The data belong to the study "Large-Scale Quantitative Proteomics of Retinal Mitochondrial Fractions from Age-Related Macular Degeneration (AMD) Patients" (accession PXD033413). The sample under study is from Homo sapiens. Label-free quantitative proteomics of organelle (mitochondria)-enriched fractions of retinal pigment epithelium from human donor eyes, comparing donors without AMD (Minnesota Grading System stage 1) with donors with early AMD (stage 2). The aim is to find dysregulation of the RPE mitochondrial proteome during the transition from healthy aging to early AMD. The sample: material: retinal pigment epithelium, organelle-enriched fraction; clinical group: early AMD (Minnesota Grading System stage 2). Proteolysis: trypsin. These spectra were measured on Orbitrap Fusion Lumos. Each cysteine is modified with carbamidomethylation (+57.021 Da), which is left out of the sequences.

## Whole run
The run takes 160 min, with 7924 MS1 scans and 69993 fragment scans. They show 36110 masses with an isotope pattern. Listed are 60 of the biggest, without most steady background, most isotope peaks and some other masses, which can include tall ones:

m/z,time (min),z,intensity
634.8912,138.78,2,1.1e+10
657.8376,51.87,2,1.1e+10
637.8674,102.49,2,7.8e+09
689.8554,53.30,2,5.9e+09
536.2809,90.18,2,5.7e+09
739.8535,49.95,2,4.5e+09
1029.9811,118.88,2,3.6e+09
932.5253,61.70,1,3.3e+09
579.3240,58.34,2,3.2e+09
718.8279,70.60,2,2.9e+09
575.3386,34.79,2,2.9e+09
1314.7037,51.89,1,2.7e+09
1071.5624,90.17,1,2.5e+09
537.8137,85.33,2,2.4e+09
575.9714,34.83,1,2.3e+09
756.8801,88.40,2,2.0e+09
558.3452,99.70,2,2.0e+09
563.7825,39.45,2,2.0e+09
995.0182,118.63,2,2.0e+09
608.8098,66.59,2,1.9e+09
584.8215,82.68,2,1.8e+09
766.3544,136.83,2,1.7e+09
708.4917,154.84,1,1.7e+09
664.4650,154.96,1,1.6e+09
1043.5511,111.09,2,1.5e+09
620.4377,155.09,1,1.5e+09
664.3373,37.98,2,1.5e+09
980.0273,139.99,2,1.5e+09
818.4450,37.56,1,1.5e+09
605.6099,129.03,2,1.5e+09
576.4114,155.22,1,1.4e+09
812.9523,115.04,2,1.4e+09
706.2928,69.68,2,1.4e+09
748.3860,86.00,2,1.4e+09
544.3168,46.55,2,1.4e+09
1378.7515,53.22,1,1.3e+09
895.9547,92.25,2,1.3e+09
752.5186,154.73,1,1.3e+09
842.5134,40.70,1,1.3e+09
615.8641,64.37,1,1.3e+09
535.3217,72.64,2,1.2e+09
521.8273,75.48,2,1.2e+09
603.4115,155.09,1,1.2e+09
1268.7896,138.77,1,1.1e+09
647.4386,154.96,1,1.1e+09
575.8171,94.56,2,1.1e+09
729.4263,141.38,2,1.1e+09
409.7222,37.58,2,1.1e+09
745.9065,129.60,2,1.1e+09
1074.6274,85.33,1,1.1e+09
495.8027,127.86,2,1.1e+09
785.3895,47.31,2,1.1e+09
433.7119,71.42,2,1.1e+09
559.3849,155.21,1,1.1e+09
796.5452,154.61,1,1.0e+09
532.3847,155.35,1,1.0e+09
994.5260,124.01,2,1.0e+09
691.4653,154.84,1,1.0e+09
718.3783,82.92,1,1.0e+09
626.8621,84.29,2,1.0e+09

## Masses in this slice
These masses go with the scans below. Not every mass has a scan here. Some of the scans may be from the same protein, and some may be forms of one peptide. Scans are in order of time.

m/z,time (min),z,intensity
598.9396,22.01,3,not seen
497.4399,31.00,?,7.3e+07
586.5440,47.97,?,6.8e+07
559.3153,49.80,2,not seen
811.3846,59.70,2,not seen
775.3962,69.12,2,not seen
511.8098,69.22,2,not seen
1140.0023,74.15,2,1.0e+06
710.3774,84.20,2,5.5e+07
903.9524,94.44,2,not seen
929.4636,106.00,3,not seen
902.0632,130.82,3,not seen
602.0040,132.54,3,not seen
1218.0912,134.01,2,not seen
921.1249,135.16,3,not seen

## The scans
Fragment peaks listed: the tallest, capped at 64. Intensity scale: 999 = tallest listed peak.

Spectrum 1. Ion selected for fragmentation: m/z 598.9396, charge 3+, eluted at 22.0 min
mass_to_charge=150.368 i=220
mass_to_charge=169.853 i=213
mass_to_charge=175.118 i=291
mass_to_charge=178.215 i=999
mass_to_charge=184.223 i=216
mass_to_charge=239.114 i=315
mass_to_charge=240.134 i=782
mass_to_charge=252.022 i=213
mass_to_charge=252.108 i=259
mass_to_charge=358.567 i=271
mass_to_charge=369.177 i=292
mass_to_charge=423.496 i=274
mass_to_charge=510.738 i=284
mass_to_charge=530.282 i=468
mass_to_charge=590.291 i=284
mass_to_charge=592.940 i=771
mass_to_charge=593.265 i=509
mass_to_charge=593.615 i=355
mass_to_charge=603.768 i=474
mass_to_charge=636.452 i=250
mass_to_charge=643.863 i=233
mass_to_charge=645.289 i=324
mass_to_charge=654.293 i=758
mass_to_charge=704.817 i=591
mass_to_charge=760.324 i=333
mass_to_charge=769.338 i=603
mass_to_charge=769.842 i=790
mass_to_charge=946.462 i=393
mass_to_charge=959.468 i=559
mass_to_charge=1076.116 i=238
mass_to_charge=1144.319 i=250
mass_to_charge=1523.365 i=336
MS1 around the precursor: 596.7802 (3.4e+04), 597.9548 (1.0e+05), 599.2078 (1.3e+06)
Matched peaks: y1 175.118; y4 530.282; y8++ 510.738; y10++ 603.768; y11++ 654.293; y12++ 704.817; y13++ 769.338; y11-H2O++ 645.289; b2-H2O 240.134; b3-H2O 369.177; precursor-H2O+++ 592.940; precursor-NH3+++ 593.265; y13++ isotope 769.842
Possible identities:
  EKETTGESCKDHFAR	almost certain, 99%

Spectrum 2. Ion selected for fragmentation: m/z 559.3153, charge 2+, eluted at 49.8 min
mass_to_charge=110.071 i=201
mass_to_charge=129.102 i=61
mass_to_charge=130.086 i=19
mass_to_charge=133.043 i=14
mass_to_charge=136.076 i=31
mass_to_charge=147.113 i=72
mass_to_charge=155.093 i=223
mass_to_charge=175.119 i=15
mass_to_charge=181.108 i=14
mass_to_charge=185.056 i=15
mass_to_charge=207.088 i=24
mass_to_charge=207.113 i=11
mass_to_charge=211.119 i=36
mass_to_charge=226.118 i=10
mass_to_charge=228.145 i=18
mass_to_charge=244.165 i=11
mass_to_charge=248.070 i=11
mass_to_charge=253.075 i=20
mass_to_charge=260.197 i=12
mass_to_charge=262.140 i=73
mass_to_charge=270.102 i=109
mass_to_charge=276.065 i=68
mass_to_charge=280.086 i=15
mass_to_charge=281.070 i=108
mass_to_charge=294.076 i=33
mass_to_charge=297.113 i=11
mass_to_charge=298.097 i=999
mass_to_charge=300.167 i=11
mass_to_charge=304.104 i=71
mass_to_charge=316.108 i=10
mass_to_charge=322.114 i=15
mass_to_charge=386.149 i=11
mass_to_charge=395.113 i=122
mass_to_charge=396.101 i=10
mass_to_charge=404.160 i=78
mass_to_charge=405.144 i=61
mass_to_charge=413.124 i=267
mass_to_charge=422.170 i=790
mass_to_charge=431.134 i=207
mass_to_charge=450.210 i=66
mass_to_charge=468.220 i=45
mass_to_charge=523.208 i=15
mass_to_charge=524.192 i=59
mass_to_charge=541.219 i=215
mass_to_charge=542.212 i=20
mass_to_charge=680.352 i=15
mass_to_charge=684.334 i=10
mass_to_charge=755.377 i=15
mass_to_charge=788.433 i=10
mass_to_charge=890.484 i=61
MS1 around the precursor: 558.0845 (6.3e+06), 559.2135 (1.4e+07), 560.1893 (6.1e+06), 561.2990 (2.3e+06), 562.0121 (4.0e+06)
Matched peaks: y1 175.119; y5 680.352; y7 890.484; b2 228.145; b2-NH3 211.119; Y immonium 136.076
Possible identities:
  ARPIWYVGR	highly likely, 90%

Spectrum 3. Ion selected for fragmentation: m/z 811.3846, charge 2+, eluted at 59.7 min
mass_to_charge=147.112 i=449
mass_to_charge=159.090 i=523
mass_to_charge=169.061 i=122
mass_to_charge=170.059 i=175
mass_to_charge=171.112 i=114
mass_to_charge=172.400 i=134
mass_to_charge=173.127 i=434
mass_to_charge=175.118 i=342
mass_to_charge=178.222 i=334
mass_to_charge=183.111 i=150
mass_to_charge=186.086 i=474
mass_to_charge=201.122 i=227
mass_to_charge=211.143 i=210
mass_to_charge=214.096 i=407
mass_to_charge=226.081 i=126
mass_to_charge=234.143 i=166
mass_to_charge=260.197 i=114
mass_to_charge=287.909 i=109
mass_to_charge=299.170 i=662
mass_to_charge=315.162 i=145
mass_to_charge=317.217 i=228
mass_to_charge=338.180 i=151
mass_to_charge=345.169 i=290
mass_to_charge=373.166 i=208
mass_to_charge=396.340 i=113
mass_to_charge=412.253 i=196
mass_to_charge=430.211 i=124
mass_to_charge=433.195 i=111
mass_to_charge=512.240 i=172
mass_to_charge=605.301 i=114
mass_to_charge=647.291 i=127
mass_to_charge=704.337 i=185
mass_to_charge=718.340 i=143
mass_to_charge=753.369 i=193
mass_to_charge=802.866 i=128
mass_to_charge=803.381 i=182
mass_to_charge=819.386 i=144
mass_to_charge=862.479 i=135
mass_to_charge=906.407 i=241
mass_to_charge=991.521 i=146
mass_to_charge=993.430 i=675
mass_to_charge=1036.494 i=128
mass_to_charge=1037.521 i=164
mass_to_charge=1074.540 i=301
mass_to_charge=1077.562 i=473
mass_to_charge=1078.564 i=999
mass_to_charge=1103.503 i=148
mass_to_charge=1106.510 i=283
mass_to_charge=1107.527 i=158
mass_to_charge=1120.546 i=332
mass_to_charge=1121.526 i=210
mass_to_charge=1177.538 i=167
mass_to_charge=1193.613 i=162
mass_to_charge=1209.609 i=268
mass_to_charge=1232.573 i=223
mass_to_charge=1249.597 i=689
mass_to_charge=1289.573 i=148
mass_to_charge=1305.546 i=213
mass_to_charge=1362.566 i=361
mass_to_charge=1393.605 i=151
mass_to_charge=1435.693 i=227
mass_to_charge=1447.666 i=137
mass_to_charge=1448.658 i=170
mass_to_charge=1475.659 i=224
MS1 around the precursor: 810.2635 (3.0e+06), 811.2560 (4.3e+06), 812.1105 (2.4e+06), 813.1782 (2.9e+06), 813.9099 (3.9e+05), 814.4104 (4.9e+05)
Matched peaks: y1 147.112; y2 260.197; y3 317.217; y7 862.479; y8 991.521; y9 1120.546; y10 1249.597; y11 1435.693; y11++ 718.340; b2 373.166; b9 1305.546; b10 1362.566; b11 1475.659; y10-NH3 1232.573; a2 345.169; a11 1447.666; precursor-NH3++ 802.866; W immonium 159.090; a11 isotope 1448.658
Possible identities:
  WWEEERYPEGIK	almost certain, 99%

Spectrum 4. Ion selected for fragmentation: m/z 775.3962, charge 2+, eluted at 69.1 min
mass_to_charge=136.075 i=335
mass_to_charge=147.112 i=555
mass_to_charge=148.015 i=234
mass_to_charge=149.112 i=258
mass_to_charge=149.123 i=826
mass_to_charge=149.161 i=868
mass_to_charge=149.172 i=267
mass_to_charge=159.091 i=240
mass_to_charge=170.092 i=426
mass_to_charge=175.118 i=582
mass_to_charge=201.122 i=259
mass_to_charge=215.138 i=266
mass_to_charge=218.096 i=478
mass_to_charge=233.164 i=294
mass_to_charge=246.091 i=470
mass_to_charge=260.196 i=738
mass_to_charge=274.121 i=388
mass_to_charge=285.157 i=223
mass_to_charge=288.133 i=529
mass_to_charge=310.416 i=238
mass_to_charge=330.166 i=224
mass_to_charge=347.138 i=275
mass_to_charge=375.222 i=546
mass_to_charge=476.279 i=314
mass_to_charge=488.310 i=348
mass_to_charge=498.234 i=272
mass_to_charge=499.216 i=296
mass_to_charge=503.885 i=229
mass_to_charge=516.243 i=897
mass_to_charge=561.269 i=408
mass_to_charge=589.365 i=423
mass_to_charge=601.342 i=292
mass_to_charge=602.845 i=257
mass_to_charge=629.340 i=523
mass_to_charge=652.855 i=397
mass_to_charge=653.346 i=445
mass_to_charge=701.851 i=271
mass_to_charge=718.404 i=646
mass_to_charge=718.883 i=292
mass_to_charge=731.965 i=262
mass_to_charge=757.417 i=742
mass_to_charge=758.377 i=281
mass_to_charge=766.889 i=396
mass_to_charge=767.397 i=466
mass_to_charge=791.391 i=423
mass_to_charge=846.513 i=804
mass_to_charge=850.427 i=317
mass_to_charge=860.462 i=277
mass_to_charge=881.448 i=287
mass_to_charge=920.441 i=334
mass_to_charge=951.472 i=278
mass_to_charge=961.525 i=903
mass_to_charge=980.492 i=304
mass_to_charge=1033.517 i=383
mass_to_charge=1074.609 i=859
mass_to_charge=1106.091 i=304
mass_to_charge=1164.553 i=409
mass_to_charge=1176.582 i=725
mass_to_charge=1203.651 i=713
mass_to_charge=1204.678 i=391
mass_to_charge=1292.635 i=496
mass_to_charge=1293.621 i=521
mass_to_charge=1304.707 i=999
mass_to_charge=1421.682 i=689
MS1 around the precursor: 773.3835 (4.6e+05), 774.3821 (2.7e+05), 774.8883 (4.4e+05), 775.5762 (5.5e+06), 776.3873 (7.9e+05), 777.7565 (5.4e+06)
Matched peaks: y1 175.118; y4 476.279; y5 589.365; y6 718.404; y7 846.513; y8 961.525; y9 1074.609; y10 1203.651; y11 1304.707; y11++ 652.855; b2 246.091; b3 347.138; a2 218.096; precursor-NH3++ 766.889; internal-EIS 330.166; precursor-NH3++ isotope 767.397
Possible identities:
  NMTELDKEISTLR	almost certain, 99%

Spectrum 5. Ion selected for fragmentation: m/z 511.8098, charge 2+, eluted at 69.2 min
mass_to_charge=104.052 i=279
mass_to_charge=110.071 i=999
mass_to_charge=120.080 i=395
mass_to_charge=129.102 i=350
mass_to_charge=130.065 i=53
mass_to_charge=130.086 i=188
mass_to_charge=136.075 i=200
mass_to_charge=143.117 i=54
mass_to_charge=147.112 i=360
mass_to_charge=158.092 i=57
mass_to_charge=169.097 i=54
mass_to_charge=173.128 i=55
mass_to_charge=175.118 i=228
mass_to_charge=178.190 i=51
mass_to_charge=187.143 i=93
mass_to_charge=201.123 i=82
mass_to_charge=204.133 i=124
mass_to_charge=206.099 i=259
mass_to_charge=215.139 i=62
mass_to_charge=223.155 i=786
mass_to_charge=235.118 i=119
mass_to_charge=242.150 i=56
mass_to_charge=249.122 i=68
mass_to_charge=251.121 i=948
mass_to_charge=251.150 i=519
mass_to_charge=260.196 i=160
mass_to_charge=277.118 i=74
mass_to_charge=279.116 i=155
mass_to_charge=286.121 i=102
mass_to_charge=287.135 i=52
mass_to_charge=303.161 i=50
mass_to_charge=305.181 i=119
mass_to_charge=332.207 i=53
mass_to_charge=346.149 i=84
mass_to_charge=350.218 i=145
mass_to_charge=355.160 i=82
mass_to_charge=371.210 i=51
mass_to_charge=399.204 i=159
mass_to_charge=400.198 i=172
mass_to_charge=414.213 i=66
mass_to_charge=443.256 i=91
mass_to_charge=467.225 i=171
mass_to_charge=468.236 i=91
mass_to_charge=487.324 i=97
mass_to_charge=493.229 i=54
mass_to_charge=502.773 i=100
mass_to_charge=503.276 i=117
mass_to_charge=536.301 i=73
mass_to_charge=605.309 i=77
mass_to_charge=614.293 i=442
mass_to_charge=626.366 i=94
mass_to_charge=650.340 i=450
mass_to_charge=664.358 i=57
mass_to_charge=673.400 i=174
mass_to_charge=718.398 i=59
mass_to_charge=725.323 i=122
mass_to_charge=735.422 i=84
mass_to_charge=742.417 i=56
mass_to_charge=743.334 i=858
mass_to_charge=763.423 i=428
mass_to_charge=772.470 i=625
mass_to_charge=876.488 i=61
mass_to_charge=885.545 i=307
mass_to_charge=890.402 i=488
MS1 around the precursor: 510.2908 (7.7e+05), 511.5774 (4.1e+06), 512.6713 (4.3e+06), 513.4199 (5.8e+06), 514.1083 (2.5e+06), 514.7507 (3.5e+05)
Matched peaks: y1 147.112; y2 260.196; y4 487.324; y5 673.400; y6 772.470; b2 251.150; b3 350.218; b4 536.301; b5 650.340; b6 763.423; y1-H2O 129.102; y1-NH3 130.086; b3-H2O 332.207; a2 223.155; internal-VWN 400.198; internal-WNL 414.213; H immonium 110.071
Possible identities:
  HIVWNLLK	almost certain, 99%
Likely interfering peptide: MFEFYER (2+, m/z 511.22): y1 175.118; b2 279.116; y3 467.225; y4 614.293; y5 743.334; y6 890.402

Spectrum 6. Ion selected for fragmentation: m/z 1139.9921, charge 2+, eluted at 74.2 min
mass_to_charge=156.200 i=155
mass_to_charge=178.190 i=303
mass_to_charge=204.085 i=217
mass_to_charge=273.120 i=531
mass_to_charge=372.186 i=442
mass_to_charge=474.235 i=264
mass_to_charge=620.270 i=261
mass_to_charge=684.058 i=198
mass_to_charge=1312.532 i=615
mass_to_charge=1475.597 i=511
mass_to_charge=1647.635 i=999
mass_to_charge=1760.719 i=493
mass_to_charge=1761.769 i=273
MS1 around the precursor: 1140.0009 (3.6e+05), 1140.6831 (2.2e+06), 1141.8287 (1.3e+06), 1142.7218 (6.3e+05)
Matched peaks: y12 1312.532; y13 1475.597; y15 1647.635; y16 1760.719; b3 273.120; b4 372.186
Possible identities:
  SGQVFLGDYSSETSEDDDSLK	highly likely, 90%

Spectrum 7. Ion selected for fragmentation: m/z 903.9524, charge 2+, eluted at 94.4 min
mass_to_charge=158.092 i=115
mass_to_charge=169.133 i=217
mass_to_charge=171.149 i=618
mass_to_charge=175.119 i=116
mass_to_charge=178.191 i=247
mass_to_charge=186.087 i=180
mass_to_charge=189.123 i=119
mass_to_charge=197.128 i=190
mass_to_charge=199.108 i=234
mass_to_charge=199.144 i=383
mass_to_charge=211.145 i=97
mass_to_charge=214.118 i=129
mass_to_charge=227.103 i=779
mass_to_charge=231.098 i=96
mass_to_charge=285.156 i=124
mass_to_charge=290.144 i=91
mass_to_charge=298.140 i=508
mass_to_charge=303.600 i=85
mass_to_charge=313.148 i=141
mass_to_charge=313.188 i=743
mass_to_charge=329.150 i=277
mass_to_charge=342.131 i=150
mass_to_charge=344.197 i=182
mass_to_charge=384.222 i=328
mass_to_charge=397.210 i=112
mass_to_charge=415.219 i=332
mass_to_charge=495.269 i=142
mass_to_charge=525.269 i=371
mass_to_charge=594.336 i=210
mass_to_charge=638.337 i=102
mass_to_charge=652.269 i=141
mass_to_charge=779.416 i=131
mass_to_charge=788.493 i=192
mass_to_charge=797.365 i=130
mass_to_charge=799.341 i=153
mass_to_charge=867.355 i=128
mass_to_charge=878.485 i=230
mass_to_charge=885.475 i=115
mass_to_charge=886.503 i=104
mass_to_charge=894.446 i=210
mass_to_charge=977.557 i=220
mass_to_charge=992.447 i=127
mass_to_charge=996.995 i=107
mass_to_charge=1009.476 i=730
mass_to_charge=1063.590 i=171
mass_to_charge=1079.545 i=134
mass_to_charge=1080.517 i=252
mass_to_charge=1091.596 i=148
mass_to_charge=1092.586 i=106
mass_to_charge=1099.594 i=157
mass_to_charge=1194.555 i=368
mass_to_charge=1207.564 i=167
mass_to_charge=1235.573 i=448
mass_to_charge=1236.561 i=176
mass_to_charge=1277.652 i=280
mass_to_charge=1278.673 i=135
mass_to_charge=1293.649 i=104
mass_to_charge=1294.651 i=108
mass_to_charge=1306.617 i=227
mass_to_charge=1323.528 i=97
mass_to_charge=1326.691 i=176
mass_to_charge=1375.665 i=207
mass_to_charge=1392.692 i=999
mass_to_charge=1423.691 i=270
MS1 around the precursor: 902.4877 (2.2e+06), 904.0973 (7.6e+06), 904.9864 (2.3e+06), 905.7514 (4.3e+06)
Matched peaks: y2 189.123; y4 415.219; y13 1423.691; b2 199.144; b3 313.188; b4 384.222; b8 878.485; b9 977.557; b10 1091.596; b12 1277.652; b13 1392.692; y4-H2O 397.210; b13-NH3 1375.665; a2 171.149; internal-VNA 285.156; internal-PEA 298.140; internal-DPE 342.131; internal-PIFH 495.269; internal-PIFHV 594.336
Possible identities:
  VVNAPIFHVNADDPEAV	almost certain, 99%

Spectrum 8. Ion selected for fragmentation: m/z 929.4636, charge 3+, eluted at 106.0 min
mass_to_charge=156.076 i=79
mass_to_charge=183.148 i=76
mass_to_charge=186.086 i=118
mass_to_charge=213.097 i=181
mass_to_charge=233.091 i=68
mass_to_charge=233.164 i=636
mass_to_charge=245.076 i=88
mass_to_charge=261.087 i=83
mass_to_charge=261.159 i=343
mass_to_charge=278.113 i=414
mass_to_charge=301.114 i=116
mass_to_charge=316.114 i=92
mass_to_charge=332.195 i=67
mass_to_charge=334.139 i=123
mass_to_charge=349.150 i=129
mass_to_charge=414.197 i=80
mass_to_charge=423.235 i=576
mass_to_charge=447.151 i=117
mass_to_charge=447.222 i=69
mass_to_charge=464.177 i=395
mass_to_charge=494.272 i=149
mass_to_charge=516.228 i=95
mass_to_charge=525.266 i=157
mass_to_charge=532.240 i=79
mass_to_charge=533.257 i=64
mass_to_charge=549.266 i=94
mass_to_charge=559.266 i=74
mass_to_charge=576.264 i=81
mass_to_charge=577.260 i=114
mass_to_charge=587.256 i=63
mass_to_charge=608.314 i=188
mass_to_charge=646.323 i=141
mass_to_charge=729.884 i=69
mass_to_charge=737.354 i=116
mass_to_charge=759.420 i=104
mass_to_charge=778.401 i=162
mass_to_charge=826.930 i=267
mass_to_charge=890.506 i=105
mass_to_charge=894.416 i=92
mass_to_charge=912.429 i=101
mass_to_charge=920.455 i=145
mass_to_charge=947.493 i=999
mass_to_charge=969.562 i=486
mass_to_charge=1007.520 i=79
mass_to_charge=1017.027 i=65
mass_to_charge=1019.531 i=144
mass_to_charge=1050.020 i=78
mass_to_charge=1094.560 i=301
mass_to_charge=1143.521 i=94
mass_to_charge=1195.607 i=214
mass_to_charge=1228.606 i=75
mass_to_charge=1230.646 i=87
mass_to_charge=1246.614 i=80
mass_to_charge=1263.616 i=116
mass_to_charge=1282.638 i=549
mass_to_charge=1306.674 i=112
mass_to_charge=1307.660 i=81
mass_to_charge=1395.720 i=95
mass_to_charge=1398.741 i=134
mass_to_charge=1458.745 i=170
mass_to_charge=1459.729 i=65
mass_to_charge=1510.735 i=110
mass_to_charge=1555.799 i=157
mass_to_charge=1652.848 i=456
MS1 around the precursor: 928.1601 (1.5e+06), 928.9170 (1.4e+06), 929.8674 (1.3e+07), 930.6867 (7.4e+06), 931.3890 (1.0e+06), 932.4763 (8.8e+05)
Matched peaks: y4 533.257; y6 759.420; y8 969.562; y13 1458.745; y13++ 729.884; y14 1555.799; y14++ 778.401; y15 1652.848; y15++ 826.930; y23++ 1263.616; b2 261.159; b3 332.195; b4 447.222; b5 576.264; y4-NH3 516.228; a2 233.164; internal-ADE 316.114; internal-FAD 334.139
Possible identities:
  IFADELDDSKPPPSSSMPLILQEEK	highly likely, 90%

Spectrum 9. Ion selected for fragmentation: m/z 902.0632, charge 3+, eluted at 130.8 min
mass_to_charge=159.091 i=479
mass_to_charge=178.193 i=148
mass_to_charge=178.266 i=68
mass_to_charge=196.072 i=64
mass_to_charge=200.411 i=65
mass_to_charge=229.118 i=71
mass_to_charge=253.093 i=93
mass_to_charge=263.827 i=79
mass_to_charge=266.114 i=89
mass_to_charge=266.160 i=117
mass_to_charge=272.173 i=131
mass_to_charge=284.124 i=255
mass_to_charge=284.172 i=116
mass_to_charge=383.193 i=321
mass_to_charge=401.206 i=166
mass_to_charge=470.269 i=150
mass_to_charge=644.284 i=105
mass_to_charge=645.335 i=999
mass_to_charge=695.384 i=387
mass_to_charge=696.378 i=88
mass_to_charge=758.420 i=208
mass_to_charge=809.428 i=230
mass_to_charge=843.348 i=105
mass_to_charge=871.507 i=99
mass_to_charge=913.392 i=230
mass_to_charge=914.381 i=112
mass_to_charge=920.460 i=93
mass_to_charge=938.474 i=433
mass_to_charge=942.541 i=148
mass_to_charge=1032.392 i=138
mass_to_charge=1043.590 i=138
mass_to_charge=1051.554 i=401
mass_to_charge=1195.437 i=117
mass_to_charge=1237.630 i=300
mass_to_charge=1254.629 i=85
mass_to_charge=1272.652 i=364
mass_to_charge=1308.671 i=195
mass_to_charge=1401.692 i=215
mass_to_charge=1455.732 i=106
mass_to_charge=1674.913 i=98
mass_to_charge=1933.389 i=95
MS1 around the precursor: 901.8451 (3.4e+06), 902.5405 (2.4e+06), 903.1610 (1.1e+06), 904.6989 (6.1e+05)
Matched peaks: y2 284.172; y4 470.269; y6 695.384; y7 809.428; y8 938.474; y9 1051.554; y10 1237.630; y11 1308.671; y12 1455.732; y2-H2O 266.160; y8-H2O 920.460; W immonium 159.091
Possible identities:
  GGGGSSYMEEMYFAWLENPQSVHK	highly likely, 90%

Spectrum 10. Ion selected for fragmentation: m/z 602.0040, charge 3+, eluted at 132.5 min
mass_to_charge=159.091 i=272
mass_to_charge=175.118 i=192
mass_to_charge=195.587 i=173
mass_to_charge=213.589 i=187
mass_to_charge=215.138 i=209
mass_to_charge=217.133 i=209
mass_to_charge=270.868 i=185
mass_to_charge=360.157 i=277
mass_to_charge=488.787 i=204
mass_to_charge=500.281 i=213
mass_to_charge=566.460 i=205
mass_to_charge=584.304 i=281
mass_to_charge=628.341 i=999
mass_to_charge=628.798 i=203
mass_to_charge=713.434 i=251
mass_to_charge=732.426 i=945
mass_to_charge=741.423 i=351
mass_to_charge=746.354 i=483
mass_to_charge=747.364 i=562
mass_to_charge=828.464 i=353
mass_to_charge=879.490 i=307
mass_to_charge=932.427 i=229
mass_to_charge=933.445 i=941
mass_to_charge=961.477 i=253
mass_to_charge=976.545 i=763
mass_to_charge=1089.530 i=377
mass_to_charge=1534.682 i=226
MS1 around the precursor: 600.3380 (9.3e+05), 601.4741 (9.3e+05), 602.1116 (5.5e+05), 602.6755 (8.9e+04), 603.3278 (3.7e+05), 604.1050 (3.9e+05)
Matched peaks: y6 732.426; y7 879.490; y8 976.545; y8++ 488.787; b4 500.281; b5 628.341; b6 741.423; b7 828.464; internal-PFD 360.157
Possible identities:
  TRLEQISPFPFDLIK	highly likely, 90%

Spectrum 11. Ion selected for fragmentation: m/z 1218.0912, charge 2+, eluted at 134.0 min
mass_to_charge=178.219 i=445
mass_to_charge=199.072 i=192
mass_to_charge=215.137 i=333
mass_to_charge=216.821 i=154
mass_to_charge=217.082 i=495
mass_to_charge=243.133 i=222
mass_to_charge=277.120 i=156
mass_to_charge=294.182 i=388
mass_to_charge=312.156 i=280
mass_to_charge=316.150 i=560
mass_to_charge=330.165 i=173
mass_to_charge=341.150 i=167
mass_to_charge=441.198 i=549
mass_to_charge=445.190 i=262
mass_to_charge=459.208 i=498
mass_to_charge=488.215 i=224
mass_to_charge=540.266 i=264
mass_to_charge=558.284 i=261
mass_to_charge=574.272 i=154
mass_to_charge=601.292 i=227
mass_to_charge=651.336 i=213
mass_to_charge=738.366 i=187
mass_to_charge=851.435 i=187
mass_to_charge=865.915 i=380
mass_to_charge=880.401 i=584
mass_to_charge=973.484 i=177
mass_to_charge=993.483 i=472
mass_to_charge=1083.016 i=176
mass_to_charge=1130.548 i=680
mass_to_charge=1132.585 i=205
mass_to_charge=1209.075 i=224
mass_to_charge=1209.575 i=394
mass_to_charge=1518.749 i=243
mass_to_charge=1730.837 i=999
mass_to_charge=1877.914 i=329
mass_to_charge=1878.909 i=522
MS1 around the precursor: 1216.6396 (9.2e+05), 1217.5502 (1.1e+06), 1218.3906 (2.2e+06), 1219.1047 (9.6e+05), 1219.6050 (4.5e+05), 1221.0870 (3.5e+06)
Matched peaks: y2 294.182; y5 651.336; y8 880.401; y9 993.483; y10 1130.548; y13 1518.749; y15 1730.837; y15++ 865.915; y16 1877.914; b2 243.133; b3 330.165; b4 459.208; b5 558.284; b3-H2O 312.156; b4-H2O 441.198; b5-H2O 540.266; a2 215.137; precursor-H2O++ 1209.075; precursor-NH3++ 1209.575; internal-SE-H2O 199.072; internal-SE 217.082; internal-EF 277.120; internal-SEV 316.150; internal-FPDQ 488.215; y16 isotope 1878.909
Possible identities:
  EISEVFPDQFIHLGGDEVEFK	almost certain, 99%

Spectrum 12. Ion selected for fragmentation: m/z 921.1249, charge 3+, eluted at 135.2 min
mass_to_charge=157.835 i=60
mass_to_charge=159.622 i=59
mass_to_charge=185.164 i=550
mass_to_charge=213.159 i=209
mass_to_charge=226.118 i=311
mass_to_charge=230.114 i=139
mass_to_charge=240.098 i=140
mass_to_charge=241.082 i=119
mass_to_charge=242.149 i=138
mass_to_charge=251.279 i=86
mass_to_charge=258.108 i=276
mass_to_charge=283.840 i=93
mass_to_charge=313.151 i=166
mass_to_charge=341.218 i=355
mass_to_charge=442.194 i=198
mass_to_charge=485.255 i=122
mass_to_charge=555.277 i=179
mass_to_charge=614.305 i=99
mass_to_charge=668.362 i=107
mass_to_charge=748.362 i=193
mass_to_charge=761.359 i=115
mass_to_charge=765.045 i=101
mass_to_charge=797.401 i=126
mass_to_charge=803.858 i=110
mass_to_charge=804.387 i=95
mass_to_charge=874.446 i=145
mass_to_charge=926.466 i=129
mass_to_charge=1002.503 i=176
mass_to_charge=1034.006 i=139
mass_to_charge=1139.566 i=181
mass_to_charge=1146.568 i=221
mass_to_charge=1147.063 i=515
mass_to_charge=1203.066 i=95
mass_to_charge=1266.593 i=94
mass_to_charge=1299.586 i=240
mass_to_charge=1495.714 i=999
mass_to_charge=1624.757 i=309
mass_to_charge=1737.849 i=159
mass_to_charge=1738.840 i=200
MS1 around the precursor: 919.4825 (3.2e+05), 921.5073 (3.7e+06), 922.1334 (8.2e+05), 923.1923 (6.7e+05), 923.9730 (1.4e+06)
Matched peaks: y3 485.255; y4 614.305; y5 761.359; y6 874.446; y7 1002.503; y8 1139.566; y9 1299.586; y11 1495.714; y11++ 748.362; y12 1624.757; y13 1737.849; y16++ 1034.006; y18++ 1146.568; b2 213.159; b3 341.218; y20-NH3++ 1266.593; a2 185.164; internal-PQ 226.118; internal-QE-CO 230.114; internal-QE-H2O 240.098; internal-IQ 242.149; internal-QE 258.108; internal-PQS 313.151; internal-EPQS 442.194; internal-PQSEL 555.277; internal-PQSELL 668.362; y18++ isotope 1147.063; y13 isotope 1738.840
Possible identities:
  VIQEPQSELLEPVCHQLFEFYR	almost certain, 99%

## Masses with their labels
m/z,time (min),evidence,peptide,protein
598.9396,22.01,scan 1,EKETTGESCKDHFAR,HYCC1
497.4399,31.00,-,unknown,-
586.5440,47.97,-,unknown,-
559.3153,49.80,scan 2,ARPIWYVGR,OGDHL
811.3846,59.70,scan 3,WWEEERYPEGIK,TOP1
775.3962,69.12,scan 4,NMTELDKEISTLR,DAAM1
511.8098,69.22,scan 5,HIVWNLLK,ABCA5
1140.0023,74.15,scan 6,SGQVFLGDYSSETSEDDDSLK,ABCA5
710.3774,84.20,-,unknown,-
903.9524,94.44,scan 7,VVNAPIFHVNADDPEAV,OGDHL
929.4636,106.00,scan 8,IFADELDDSKPPPSSSMPLILQEEK,DAG1
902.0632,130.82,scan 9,GGGGSSYMEEMYFAWLENPQSVHK,OGDHL
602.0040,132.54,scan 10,TRLEQISPFPFDLIK,OGDHL
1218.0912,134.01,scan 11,EISEVFPDQFIHLGGDEVEFK,HEXB
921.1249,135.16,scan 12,VIQEPQSELLEPVCHQLFEFYR,HYCC1

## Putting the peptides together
- Scans 1 and 12: 2 peptides of Hyccin (HYCC1, Q9BYI3). These scans cover residues 44-65 and 393-407 of its 521 residues.
- Scans 2, 7, 9 and 10: 4 peptides of 2-oxoglutarate dehydrogenase-like, mitochondrial (OGDHL, Q9ULD0). These scans cover residues 45-68, 454-470, 914-928 and 966-974 of its 1010 residues.
- Scans 5 and 6: 2 peptides of Cholesterol transporter ABCA5 (ABCA5, Q8WWZ7). These scans cover residues 651-658 and 1354-1374 of its 1642 residues.